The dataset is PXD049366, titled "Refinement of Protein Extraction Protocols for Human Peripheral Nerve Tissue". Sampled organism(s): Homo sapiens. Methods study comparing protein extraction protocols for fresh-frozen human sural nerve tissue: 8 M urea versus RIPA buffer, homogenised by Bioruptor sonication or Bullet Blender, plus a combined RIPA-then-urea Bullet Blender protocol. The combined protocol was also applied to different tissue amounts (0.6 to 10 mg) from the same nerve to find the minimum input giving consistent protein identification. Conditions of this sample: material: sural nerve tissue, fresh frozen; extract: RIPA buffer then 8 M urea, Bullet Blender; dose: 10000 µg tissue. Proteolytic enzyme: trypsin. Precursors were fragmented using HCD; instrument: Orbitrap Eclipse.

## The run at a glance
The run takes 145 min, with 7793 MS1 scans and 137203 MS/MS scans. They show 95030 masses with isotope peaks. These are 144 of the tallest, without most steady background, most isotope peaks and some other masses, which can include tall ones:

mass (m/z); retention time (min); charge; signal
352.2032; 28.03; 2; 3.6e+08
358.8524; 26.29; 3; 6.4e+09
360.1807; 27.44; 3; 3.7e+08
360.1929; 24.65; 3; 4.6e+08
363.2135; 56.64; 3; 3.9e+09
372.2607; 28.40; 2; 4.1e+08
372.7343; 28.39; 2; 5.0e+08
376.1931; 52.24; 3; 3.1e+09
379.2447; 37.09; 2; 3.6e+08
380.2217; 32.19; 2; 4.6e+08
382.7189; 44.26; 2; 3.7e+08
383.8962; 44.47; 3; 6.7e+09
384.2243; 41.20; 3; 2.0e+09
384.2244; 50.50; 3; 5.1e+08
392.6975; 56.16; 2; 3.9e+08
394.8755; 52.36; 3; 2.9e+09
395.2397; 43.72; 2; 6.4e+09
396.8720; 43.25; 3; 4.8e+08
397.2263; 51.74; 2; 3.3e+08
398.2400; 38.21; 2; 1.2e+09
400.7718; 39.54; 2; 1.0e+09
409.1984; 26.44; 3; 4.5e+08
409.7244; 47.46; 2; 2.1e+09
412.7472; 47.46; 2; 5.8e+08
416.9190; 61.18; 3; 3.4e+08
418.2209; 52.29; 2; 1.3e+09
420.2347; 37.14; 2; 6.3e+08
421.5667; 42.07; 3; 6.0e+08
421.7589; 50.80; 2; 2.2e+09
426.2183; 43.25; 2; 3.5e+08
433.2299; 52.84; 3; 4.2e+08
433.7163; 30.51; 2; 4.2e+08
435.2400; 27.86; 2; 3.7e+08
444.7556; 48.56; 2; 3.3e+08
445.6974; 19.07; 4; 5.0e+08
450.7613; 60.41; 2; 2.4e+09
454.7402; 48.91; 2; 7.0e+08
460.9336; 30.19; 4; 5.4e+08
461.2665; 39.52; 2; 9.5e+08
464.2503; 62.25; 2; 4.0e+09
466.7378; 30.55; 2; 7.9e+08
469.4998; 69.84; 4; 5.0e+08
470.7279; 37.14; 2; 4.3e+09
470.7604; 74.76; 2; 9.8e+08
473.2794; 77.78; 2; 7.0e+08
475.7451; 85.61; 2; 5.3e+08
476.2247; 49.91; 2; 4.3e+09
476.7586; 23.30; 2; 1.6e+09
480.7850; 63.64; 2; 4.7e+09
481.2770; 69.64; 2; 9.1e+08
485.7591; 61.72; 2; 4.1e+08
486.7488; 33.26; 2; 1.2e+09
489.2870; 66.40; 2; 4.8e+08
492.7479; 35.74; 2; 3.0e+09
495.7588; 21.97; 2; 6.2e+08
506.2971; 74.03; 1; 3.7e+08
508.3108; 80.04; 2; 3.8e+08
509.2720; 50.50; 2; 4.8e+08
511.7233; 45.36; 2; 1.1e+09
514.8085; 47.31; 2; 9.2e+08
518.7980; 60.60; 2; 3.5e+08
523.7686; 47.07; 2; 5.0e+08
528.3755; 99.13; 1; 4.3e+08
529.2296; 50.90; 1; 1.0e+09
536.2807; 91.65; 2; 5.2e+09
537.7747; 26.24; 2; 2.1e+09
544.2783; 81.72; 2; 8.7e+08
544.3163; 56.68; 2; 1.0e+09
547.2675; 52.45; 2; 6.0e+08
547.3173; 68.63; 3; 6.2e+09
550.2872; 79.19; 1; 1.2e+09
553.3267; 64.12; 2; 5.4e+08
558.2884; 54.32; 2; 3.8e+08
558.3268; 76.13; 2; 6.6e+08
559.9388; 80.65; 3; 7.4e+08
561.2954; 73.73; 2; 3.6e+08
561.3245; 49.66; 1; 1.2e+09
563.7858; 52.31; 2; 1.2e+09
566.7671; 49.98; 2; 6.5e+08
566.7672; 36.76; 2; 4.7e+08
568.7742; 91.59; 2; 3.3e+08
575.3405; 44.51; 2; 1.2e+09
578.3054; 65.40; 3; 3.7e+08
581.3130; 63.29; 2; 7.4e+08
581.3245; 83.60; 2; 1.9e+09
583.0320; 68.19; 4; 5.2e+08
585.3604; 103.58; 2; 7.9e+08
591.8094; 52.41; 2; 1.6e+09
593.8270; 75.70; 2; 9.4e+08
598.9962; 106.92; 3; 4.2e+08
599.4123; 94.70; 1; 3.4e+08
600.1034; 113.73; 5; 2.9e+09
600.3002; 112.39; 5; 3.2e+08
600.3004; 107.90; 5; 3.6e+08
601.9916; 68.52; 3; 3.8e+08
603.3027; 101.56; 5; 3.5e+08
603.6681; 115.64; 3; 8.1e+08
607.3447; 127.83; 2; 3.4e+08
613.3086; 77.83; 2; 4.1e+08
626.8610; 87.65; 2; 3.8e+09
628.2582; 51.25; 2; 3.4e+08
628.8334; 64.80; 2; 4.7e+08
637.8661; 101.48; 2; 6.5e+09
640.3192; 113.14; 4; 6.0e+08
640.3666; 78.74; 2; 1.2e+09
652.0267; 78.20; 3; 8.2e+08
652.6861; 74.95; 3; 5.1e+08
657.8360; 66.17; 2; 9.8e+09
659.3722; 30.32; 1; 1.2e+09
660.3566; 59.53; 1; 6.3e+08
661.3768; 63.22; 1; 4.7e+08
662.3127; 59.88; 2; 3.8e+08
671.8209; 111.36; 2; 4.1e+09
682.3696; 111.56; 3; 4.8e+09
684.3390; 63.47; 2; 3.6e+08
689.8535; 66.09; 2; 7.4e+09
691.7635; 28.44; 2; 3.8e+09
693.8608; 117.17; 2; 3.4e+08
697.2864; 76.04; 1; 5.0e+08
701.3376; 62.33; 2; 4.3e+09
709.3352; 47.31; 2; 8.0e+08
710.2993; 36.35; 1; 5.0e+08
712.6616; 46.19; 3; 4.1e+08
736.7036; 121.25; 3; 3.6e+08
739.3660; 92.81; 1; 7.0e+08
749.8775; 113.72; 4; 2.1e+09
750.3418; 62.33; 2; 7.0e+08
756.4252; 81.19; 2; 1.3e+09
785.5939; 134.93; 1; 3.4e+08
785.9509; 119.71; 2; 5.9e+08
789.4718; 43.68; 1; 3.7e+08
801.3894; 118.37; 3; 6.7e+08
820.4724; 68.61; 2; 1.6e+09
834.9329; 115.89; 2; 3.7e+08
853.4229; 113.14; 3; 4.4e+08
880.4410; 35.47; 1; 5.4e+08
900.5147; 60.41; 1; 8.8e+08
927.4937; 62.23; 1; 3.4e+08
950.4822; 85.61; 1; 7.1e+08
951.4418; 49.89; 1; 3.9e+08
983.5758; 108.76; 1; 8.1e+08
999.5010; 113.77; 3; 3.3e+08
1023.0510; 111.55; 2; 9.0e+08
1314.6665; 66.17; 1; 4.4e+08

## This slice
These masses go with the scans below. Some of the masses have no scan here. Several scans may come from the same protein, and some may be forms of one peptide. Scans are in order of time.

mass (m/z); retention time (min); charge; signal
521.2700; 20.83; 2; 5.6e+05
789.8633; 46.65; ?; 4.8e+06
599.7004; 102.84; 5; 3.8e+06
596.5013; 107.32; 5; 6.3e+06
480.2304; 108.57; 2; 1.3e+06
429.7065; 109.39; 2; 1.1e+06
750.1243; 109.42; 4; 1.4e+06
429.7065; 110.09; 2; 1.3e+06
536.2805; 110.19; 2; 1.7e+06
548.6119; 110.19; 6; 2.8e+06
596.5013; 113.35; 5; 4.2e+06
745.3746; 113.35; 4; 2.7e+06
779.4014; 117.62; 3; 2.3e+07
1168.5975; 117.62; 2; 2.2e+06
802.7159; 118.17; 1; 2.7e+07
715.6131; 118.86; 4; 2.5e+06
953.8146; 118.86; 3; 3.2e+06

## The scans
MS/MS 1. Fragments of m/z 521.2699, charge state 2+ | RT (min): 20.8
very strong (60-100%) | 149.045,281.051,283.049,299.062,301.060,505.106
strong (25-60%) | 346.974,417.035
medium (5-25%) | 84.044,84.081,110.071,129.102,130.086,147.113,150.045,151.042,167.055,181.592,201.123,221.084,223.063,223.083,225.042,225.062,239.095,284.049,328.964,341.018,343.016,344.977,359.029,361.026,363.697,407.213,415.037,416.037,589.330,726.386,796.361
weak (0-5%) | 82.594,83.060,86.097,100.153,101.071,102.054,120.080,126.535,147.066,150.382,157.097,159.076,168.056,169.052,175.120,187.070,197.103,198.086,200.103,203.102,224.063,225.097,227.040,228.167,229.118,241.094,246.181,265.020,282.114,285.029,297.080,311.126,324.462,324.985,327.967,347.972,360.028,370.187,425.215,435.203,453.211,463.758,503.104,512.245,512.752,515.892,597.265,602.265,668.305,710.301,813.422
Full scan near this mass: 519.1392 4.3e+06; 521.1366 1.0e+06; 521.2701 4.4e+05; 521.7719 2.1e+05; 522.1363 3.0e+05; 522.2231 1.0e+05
Candidate: DLSHGSAQVK
Conf.: strong, 90%
Annotated peaks: 84.044 [Imm-Q-NH3], 84.081 [Imm-K-NH3], 86.097 [Imm-L/I], 101.071 [Imm-Q], 110.071 [Imm-H], 129.102 [y1-H2O], 130.086 [y1-NH3], 147.113 [y1], 201.123 [a2], 229.118 [b2], 246.181 [y2], 363.697 [y7^2+], 407.213 [y8^2+], 425.215 [a4], 435.203 [b4-H2O], 453.211 [b4], 463.758 [y9^2+], 512.752 [prec-NH3^2+], 589.330 [y6], 597.265 [b6], 668.305 [b7], 726.386 [y7], 796.361 [b8], 813.422 [y8]

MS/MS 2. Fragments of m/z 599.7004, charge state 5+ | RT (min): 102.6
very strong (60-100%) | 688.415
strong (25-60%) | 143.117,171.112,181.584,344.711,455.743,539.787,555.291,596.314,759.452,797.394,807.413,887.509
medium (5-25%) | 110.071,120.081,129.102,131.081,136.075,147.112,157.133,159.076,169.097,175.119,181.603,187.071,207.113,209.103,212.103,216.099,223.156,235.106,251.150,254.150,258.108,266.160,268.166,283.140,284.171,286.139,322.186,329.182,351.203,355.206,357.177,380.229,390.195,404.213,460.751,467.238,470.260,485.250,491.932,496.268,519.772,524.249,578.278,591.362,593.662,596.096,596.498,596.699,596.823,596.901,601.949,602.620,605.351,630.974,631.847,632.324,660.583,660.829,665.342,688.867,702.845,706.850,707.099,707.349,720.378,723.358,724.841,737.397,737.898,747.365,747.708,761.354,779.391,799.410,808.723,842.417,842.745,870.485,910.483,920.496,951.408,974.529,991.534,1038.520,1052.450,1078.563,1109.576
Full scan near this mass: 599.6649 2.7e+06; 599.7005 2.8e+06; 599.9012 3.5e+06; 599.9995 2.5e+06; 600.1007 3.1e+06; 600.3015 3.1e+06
Candidate: VADALTNAVAHVD[Dehydrated]DM[Oxidation]PNALSALSDLHAHK
Conf.: very weak, 35%
Alternatives: VADALTNAVAHVDD[Dehydrated]M[Oxidation]PNALSALSDLHAHK [very weak, 35%]; VADALT[Dehydrated]NAVAHVDDM[Oxidation]PNALSALSDLHAHK [very weak, 10%]
Positional isomers that this scan does not fully resolve.
Annotated peaks (first sequence): 110.071 [Imm-H], 129.102 [y1-H2O], 143.117 [a2], 147.112 [y1], 171.112 [b2], 258.108 [internal-ADA], 266.160 [y2-H2O], 283.140 [internal-PNA], 284.171 [y2], 286.139 [b3], 322.186 [internal-LHA], 329.182 [a4], 355.206 [y3], 357.177 [b4], 404.213 [y7^2+], 460.751 [y8^2+], 470.260 [b5], 491.932 [y14^3+], 496.268 [y9^2+], 539.787 [y10^2+], 596.096 [prec-H2O^5+], 605.351 [y5], 631.847 [y12^2+], 688.867 [y13^2+], 720.378 [y6], 737.397 [y14^2+], 737.898 [y14^2+ isotope], 761.354 [b15^2+], 807.413 [y7], 808.723 [y23^3+], 842.417 [y24^3+], 842.745 [y24^3+ isotope], 920.496 [y8], 991.534 [y9], 1078.563 [y10]

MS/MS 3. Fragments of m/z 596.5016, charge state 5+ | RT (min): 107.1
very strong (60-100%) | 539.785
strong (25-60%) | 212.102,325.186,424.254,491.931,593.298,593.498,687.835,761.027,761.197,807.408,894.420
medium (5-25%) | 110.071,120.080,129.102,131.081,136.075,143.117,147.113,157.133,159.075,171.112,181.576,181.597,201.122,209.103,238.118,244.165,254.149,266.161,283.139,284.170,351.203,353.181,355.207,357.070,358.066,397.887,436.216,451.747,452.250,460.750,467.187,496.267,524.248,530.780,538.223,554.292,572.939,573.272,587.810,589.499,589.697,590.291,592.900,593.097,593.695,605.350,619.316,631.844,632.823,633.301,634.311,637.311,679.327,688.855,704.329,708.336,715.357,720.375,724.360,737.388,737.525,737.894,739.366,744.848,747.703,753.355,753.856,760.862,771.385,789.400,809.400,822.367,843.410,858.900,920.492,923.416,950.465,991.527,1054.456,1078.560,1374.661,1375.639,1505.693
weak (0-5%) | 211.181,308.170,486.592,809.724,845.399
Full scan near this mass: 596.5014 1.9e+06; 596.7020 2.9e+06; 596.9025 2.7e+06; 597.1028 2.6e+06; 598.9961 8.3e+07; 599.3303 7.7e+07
Candidate: VADALTNAVAHVD[Dehydrated]DMPNALSALSDLHAHK
Conf.: very weak, 35%
Alternatives: VADALTNAVAHVDD[Dehydrated]MPNALSALSDLHAHK [very weak, 35%]; VAD[Dehydrated]ALTNAVAHVDDMPNALSALSDLHAHK [very weak, 15%]
Positional isomers that this scan does not fully resolve.
Annotated peaks (first sequence): 110.071 [Imm-H], 129.102 [y1-H2O], 131.081 [internal-SA-CO], 143.117 [a2], 147.113 [y1], 159.075 [internal-SA], 171.112 [b2], 201.122 [internal-LS], 209.103 [internal-AH], 212.102 [internal-PN], 266.161 [y2-H2O], 283.139 [internal-PNA], 284.170 [y2], 308.170 [internal-VAH], 355.207 [y3], 397.887 [y11^3+], 451.747 [y8-H2O^2+], 452.250 [b5-H2O], 460.750 [y8^2+], 491.931 [y14^3+], 496.267 [y9^2+], 530.780 [y10-H2O^2+], 539.785 [y10^2+], 554.292 [internal-PNALSA], 587.810 [y11-NH3^2+], 592.900 [prec-H2O^5+], 593.097 [prec-NH3^5+], 593.298 [prec-NH3^5+ isotope], 593.498 [prec-NH3^5+ 2nd isotope], 593.695 [prec-NH3^5+ 3rd isotope], 605.350 [y5], 631.844 [y12^2+], 679.327 [b14-NH3^2+], 687.835 [b14^2+], 720.375 [y6], 737.388 [y14^2+], 737.894 [y14^2+ isotope], 739.366 [b8-NH3], 744.848 [b15-NH3^2+], 753.355 [b15^2+], 753.856 [b15^2+ isotope], 789.400 [y7-H2O], 807.408 [y7], 858.900 [b17^2+], 894.420 [b18^2+], 920.492 [y8], 991.527 [y9], 1078.560 [y10], 1374.661 [b14], 1505.693 [b15]

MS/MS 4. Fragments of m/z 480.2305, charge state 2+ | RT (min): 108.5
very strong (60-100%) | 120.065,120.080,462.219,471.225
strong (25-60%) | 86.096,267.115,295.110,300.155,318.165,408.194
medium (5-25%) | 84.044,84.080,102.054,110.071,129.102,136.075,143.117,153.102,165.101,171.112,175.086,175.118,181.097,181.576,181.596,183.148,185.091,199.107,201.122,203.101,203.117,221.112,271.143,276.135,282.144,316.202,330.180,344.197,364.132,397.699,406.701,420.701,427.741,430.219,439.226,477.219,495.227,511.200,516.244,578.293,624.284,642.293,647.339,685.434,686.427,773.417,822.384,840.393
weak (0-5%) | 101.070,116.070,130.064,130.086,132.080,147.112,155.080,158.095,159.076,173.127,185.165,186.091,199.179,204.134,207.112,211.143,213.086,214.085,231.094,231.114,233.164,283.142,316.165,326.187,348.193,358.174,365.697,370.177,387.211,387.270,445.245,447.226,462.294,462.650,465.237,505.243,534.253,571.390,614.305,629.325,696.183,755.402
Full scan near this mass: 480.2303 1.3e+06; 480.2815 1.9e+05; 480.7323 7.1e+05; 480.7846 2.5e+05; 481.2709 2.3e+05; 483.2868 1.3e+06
Candidate: M[Oxidation]FLSFPTT
Conf.: very strong, 99%
Annotated peaks: 86.096 [Imm-L/I], 102.054 [y1-H2O], 120.065 [y1], 120.080 [Imm-F], 171.112 [internal-PT-CO], 173.127 [internal-LS-CO], 181.097 [internal-PT-H2O], 199.107 [internal-PT], 201.122 [internal-LS], 203.101 [y2-H2O], 221.112 [y2], 267.115 [a2], 295.110 [b2], 300.155 [y3-H2O], 318.165 [y3], 330.180 [internal-FLS-H2O], 344.197 [b3-CH4SO], 348.193 [internal-FLS], 408.194 [b3], 445.245 [internal-LSFP], 447.226 [y4-H2O], 465.237 [y4], 471.225 [prec-H2O^2+], 477.219 [b4-H2O], 495.227 [b4], 534.253 [y5-H2O], 578.293 [b5-CH4SO], 624.284 [b5-H2O], 642.293 [b5], 647.339 [y6-H2O], 822.384 [b7-H2O], 840.393 [b7]

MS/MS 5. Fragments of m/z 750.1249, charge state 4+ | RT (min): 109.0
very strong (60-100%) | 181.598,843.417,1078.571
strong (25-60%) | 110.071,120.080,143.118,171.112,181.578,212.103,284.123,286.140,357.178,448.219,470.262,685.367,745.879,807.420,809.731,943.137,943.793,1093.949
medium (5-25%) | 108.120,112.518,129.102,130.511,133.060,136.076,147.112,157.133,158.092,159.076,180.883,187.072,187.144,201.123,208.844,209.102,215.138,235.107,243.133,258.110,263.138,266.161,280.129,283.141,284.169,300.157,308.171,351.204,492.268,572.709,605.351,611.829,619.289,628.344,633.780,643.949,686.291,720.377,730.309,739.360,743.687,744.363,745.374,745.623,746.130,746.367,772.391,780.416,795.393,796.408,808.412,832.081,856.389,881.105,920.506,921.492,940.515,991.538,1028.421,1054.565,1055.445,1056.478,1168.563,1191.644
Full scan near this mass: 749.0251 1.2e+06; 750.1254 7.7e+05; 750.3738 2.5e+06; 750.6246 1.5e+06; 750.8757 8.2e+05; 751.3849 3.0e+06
Candidate: VADALTN[Deamidated]AVAHVDDMPNALSALSDLHAHK
Conf.: weak, 45%
Alternatives: VADALTNAVAHVDDMPN[Deamidated]ALSALSDLHAHK [very weak, 35%]
Positional isomers that this scan does not fully resolve.
Annotated peaks (first sequence): 110.071 [Imm-H], 129.102 [y1-H2O], 143.118 [a2], 147.112 [y1], 171.112 [b2], 258.110 [internal-ADA], 266.161 [y2-H2O], 283.141 [internal-PNA], 284.169 [y2], 286.140 [b3], 300.157 [internal-DAL], 308.171 [internal-VAH], 357.178 [b4], 470.262 [b5], 492.268 [y4], 605.351 [y5], 720.377 [y6], 739.360 [b8-H2O], 745.623 [prec-H2O^4+], 745.879 [prec-NH3^4+], 746.130 [prec-NH3^4+ isotope], 807.420 [y7], 809.731 [y23^3+], 843.417 [y24^3+], 881.105 [y25^3+], 920.506 [y8], 943.137 [y27^3+], 991.538 [y9], 1078.571 [y10], 1191.644 [y11]

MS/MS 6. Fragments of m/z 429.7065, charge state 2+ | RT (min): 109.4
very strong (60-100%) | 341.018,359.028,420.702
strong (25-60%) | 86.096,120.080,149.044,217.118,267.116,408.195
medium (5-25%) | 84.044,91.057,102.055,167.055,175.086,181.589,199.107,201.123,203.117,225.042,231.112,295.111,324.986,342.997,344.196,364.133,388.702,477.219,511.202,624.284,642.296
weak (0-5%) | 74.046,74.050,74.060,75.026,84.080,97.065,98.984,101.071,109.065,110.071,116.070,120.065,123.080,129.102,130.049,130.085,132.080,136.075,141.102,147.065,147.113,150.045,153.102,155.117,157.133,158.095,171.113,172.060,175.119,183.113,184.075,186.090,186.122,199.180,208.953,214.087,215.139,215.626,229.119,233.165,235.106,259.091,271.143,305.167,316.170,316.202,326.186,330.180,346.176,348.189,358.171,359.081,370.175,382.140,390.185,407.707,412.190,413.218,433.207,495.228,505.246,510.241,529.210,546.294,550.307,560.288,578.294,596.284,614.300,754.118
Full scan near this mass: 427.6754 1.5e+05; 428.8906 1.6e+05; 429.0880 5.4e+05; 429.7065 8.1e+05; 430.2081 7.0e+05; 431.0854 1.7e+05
Against scan 4, this peptide measures about 101.05 Da lighter. The peaks in common include that scan's b2, b3, b4, b5 and y1. Moved by the same mass: scan 4's y3 to 217.118 (y2 here).
Candidate: M[Oxidation]FLSFPT
Conf.: very strong, 99%
Annotated peaks: 74.060 [Imm-T], 86.096 [Imm-L/I], 102.055 [y1-H2O], 120.065 [y1], 120.080 [Imm-F], 199.107 [y2-H2O], 217.118 [y2], 231.112 [b2-CH4SO], 267.116 [a2], 295.111 [b2], 330.180 [internal-FLS-H2O], 344.196 [b3-CH4SO], 346.176 [y3-H2O], 348.189 [internal-FLS], 390.185 [b3-H2O], 408.195 [b3], 420.702 [prec-H2O^2+], 433.207 [y4-H2O], 477.219 [b4-H2O], 495.228 [b4], 546.294 [y5-H2O], 578.294 [b5-CH4SO], 614.300 [a5], 624.284 [b5-H2O], 642.296 [b5]

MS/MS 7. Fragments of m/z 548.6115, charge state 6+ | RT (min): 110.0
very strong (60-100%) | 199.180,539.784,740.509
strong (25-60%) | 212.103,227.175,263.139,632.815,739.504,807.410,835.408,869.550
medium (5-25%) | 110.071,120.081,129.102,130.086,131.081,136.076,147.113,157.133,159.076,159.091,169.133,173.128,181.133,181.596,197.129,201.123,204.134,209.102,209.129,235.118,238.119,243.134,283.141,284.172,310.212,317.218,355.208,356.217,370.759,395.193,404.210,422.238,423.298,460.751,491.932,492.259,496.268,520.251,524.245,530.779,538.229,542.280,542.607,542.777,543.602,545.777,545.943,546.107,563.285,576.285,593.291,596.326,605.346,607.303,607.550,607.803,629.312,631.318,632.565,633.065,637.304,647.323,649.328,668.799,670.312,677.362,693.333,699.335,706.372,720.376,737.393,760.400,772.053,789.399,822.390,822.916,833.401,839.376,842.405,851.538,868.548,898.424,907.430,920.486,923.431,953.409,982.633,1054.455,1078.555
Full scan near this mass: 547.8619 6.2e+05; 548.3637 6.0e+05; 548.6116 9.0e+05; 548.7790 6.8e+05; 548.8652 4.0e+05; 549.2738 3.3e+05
Candidate: K[Hex]VADALTNAVAHVDDMPNALSALSDLHAHK
Conf.: strong, 90%
Annotated peaks: 110.071 [Imm-H], 129.102 [y1-H2O], 130.086 [y1-NH3], 147.113 [y1], 283.141 [internal-PNA], 284.172 [y2], 355.208 [y3], 404.210 [y7^2+], 460.751 [y8^2+], 491.932 [y14^3+], 492.259 [y4], 496.268 [y9^2+], 530.779 [y10-H2O^2+], 539.784 [y10^2+], 545.777 [prec-NH3^6+], 545.943 [prec-NH3^6+ isotope], 546.107 [prec-NH3^6+ 2nd isotope], 576.285 [b4], 596.326 [y11^2+], 605.346 [y5], 629.312 [b5-H2O], 647.323 [b5], 677.362 [b12^2+], 699.335 [b19^3+], 720.376 [y6], 737.393 [y14^2+], 760.400 [b6], 789.399 [y7-H2O], 807.410 [y7], 833.401 [b15-NH3^2+], 898.424 [b16-H2O^2+], 907.430 [b16^2+], 920.486 [y8], 1078.555 [y10]

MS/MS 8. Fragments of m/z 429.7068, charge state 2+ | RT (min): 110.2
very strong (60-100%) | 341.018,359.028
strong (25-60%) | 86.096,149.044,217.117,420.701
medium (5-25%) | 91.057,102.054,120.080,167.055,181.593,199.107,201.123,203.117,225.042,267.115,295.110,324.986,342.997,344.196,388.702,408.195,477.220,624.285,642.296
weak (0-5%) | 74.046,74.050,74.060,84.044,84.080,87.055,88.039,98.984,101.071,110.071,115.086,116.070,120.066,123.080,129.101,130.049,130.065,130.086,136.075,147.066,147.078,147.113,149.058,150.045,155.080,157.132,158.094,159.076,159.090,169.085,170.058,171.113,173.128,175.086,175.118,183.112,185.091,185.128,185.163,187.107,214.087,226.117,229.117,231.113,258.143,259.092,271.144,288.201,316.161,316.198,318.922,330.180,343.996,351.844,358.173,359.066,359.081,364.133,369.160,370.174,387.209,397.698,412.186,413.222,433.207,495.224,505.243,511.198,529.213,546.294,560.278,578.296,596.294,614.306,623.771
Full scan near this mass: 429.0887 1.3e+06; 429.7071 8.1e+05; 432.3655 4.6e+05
The same precursor as scan 6. Shared peaks include that scan's b2, b3, b4, b5, y1 and y2.
Candidate: M[Oxidation]FLSFPT
Conf.: very strong, 98%
Annotated peaks: 74.060 [Imm-T], 86.096 [Imm-L/I], 102.054 [y1-H2O], 120.066 [y1], 120.080 [Imm-F], 199.107 [y2-H2O], 217.117 [y2], 231.113 [b2-CH4SO], 267.115 [a2], 295.110 [b2], 344.196 [b3-CH4SO], 408.195 [b3], 420.701 [prec-H2O^2+], 433.207 [y4-H2O], 477.220 [b4-H2O], 495.224 [b4], 546.294 [y5-H2O], 578.296 [b5-CH4SO], 624.285 [b5-H2O], 642.296 [b5]

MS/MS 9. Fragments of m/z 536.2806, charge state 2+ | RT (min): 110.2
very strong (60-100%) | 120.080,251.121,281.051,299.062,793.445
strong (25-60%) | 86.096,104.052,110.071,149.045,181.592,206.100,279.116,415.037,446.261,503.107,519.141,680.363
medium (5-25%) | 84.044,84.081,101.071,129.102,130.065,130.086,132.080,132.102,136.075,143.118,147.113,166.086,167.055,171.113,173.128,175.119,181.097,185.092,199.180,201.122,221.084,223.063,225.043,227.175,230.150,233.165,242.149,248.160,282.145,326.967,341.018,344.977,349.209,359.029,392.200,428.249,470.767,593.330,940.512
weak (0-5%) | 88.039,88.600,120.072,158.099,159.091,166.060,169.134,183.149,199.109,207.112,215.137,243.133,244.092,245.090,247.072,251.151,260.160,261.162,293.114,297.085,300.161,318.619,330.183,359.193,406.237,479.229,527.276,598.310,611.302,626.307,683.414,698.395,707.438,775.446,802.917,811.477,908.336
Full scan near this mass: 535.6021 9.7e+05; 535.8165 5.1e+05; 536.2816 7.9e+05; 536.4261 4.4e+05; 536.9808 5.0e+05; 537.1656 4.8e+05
Candidate: MFLSFPTTK
Conf.: very strong, 99%
Annotated peaks: 84.081 [Imm-K-NH3], 86.096 [Imm-L/I], 104.052 [Imm-M], 120.080 [Imm-F], 129.102 [y1-H2O], 130.086 [y1-NH3], 147.113 [y1], 230.150 [y2-H2O], 248.160 [y2], 251.121 [a2], 279.116 [b2], 349.209 [y3], 392.200 [b3], 428.249 [y4-H2O], 446.261 [y4], 479.229 [b4], 527.276 [prec-H2O^2+], 593.330 [y5], 626.307 [b5], 680.363 [y6], 793.445 [y7], 940.512 [y8]

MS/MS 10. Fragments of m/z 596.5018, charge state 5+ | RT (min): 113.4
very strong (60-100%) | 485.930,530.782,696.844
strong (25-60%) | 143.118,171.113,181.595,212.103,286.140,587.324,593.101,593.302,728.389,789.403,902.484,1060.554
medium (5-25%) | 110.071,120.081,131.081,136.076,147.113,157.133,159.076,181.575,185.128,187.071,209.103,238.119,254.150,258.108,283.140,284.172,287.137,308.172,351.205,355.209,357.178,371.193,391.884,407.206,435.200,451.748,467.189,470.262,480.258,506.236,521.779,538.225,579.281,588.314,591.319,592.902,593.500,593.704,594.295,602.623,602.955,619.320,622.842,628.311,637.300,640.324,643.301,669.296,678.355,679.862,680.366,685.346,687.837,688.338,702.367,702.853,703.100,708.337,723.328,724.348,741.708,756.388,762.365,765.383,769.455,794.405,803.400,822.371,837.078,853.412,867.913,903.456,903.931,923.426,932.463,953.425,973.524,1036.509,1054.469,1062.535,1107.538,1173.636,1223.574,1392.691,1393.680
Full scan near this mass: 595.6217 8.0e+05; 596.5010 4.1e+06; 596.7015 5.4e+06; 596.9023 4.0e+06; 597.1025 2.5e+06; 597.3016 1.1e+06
Against scan 7, the neutral mass is about 308.15 Da lighter. Recurring here: scan 7's y1, y2 and y3.
Candidate: VADALTNAVAHVDDMPNALSALSD[Dehydrated]LHAHK
Conf.: strong, 85%
Annotated peaks: 110.071 [Imm-H], 131.081 [internal-SA-CO], 143.118 [a2], 147.113 [y1], 157.133 [internal-AL-CO], 159.076 [internal-SA], 171.113 [b2], 185.128 [internal-AL], 187.071 [internal-AD], 209.103 [internal-AH], 212.103 [internal-PN], 258.108 [internal-ADA], 283.140 [internal-PNA], 284.172 [y2], 286.140 [b3], 287.137 [internal-TNA], 308.172 [internal-VAH], 355.209 [y3], 357.178 [b4], 371.193 [internal-ADAL], 391.884 [y11^3+], 435.200 [internal-SD[Dehydrated]LH], 451.748 [y8^2+], 467.189 [internal-HVDD], 470.262 [b5], 485.930 [y14^3+], 521.779 [y10-H2O^2+], 530.782 [y10^2+], 587.324 [y11^2+], 592.902 [prec-H2O^5+], 593.101 [prec-NH3^5+], 593.302 [prec-NH3^5+ isotope], 593.500 [prec-NH3^5+ 2nd isotope], 593.704 [prec-NH3^5+ 3rd isotope], 622.842 [y12^2+], 679.862 [y13^2+], 685.346 [b7], 687.837 [b14-H2O^2+], 688.338 [b14-NH3^2+], 696.844 [b14^2+], 702.367 [y6], 728.389 [y14^2+], 741.708 [y21^3+], 756.388 [b8], 762.365 [b15^2+], 765.383 [y22^3+], 789.403 [y7], 803.400 [y23^3+], 837.078 [y24^3+], 867.913 [b17^2+], 902.484 [y8], 973.524 [y9], 1060.554 [y10], 1173.636 [y11], 1392.691 [b14]

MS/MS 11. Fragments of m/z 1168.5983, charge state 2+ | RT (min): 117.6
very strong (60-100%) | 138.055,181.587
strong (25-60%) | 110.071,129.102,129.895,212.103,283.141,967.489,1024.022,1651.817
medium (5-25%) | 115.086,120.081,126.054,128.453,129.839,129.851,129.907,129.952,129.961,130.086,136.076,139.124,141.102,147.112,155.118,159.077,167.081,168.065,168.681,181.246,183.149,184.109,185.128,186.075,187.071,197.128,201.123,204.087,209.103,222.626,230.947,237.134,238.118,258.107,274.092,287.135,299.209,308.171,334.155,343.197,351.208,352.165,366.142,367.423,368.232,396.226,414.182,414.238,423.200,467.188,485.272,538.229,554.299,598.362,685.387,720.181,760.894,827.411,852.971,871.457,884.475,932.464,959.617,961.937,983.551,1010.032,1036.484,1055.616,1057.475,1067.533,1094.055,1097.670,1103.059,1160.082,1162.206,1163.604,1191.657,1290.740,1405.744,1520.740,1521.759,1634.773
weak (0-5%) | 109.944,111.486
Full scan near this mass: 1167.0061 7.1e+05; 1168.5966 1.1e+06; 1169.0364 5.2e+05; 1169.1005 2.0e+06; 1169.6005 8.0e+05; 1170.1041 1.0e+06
Candidate: KVADALTNAVAHVDDMPNALSAL
Conf.: very strong, 99%
Annotated peaks: 110.071 [Imm-H], 185.128 [y2-H2O], 258.107 [internal-ADA], 283.141 [internal-PNA], 287.135 [internal-TNA], 299.209 [b3], 308.171 [internal-VAH], 343.197 [internal-ALSA], 352.165 [internal-HVD], 396.226 [b4-H2O], 414.182 [internal-MPNA], 414.238 [b4], 423.200 [internal-AHVD], 467.188 [internal-HVDD], 485.272 [b5], 554.299 [internal-PNALSA], 598.362 [b6], 685.387 [y7], 760.894 [b15^2+], 884.475 [b9], 967.489 [b19^2+], 983.551 [b10], 1024.022 [b20^2+], 1067.533 [b21^2+], 1094.055 [b22-H2O^2+], 1103.059 [b22^2+], 1160.082 [prec-NH3^2+], 1191.657 [b12], 1290.740 [b13], 1405.744 [b14], 1634.773 [b16-NH3], 1651.817 [b16]

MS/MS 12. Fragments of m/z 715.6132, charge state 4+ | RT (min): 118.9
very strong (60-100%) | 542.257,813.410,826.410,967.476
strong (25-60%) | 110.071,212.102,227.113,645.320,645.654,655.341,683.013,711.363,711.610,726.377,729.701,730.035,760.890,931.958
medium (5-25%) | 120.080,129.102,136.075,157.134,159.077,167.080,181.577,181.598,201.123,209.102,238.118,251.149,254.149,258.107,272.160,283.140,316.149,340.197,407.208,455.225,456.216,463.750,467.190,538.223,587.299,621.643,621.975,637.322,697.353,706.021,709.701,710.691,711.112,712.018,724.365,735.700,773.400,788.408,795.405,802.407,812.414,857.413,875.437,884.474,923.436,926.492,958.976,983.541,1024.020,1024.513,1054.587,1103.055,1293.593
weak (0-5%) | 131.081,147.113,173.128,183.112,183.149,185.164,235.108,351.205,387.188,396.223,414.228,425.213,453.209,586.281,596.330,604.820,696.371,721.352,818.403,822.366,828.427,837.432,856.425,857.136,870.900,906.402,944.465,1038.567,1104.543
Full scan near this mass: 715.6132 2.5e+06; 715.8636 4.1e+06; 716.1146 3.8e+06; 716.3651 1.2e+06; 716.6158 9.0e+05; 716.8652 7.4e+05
Against scan 11, this peptide measures about 523.24 Da heavier. The peaks in common include scan 11's b9, b10, b15^2+, b19^2+, b20^2+ and b22^2+.
Candidate: KVADALTNAVAHVDDMPNALSALSDLHA
Conf.: very strong, 99%
Annotated peaks: 110.071 [Imm-H], 131.081 [internal-SA-CO], 159.077 [internal-SA], 173.128 [internal-LS-CO], 183.112 [internal-LS-H2O], 201.123 [internal-LS], 209.102 [y2-H2O], 212.102 [internal-PN], 227.113 [y2], 251.149 [internal-LH], 254.149 [internal-ALS-H2O], 258.107 [internal-ADA], 272.160 [internal-ALS], 283.140 [internal-PNA], 316.149 [internal-LSD], 340.197 [y3], 387.188 [internal-ALSD], 396.223 [b4-H2O], 407.208 [y8^2+], 453.209 [internal-SDLH], 455.225 [y4], 463.750 [y9^2+], 467.190 [internal-HVDD], 542.257 [y5], 596.330 [b12^2+], 604.820 [y12^2+], 621.643 [b18^3+], 621.975 [b18^3+ isotope], 637.322 [y6-H2O], 645.320 [b19^3+], 645.654 [b19^3+ isotope], 655.341 [y6], 683.013 [b20^3+], 711.112 [prec-H2O^4+], 711.363 [prec-NH3^4+], 711.610 [prec-NH3^4+ isotope], 712.018 [b21^3+], 726.377 [y7], 735.700 [b22^3+], 760.890 [b15^2+], 773.400 [b23^3+], 795.405 [y8-H2O], 802.407 [b24^3+], 813.410 [y8], 826.410 [b16^2+], 884.474 [b9], 923.436 [b18-NH3^2+], 926.492 [y9], 931.958 [b18^2+], 967.476 [b19^2+], 983.541 [b10], 1024.020 [b20^2+], 1024.513 [b20^2+ isotope], 1054.587 [b11], 1103.055 [b22^2+]

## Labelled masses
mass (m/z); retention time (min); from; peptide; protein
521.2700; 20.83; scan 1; DLSHGSAQVK; HBA1 (or a close relative)
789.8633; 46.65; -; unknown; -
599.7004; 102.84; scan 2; VADALTNAVAHVD[Dehydrated]DM[Oxidation]PNALSALSDLHAHK (site uncertain); HBA1 (or a close relative)
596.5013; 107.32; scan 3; VADALTNAVAHVD[Dehydrated]DMPNALSALSDLHAHK (site uncertain); HBA1 (or a close relative)
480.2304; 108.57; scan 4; M[Oxidation]FLSFPTT; HBA1 (or a close relative)
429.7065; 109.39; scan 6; M[Oxidation]FLSFPT; HBA1 (or a close relative)
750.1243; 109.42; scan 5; VADALTN[Deamidated]AVAHVDDMPNALSALSDLHAHK (only a guess); HBA1 (or a close relative), if the peptide is right
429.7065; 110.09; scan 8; M[Oxidation]FLSFPT; HBA1 (or a close relative)
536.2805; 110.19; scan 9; MFLSFPTTK; HBA1 (or a close relative)
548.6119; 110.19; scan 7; K[Hex]VADALTNAVAHVDDMPNALSALSDLHAHK; HBA1 (or a close relative)
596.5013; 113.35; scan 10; VADALTNAVAHVDDMPNALSALSD[Dehydrated]LHAHK; HBA1 (or a close relative)
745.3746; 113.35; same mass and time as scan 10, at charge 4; VADALTNAVAHVDDMPNALSALSD[Dehydrated]LHAHK; HBA1 (or a close relative)
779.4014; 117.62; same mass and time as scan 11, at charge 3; KVADALTNAVAHVDDMPNALSAL; HBA1 (or a close relative)
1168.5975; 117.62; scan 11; KVADALTNAVAHVDDMPNALSAL; HBA1 (or a close relative)
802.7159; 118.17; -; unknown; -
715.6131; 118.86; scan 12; KVADALTNAVAHVDDMPNALSALSDLHA; HBA1 (or a close relative)
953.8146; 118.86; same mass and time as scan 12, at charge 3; KVADALTNAVAHVDDMPNALSALSDLHA; HBA1 (or a close relative)

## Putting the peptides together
- Scans 1, 2, 3, 4, 6, 7, 8, 9, 10, 11 and 12: 8 peptides of Hemoglobin subunit alpha (HBA1, P69905). These scans cover residues 33-41, 48-57 and 62-91 of its 142 residues. Scan 5 may belong here too.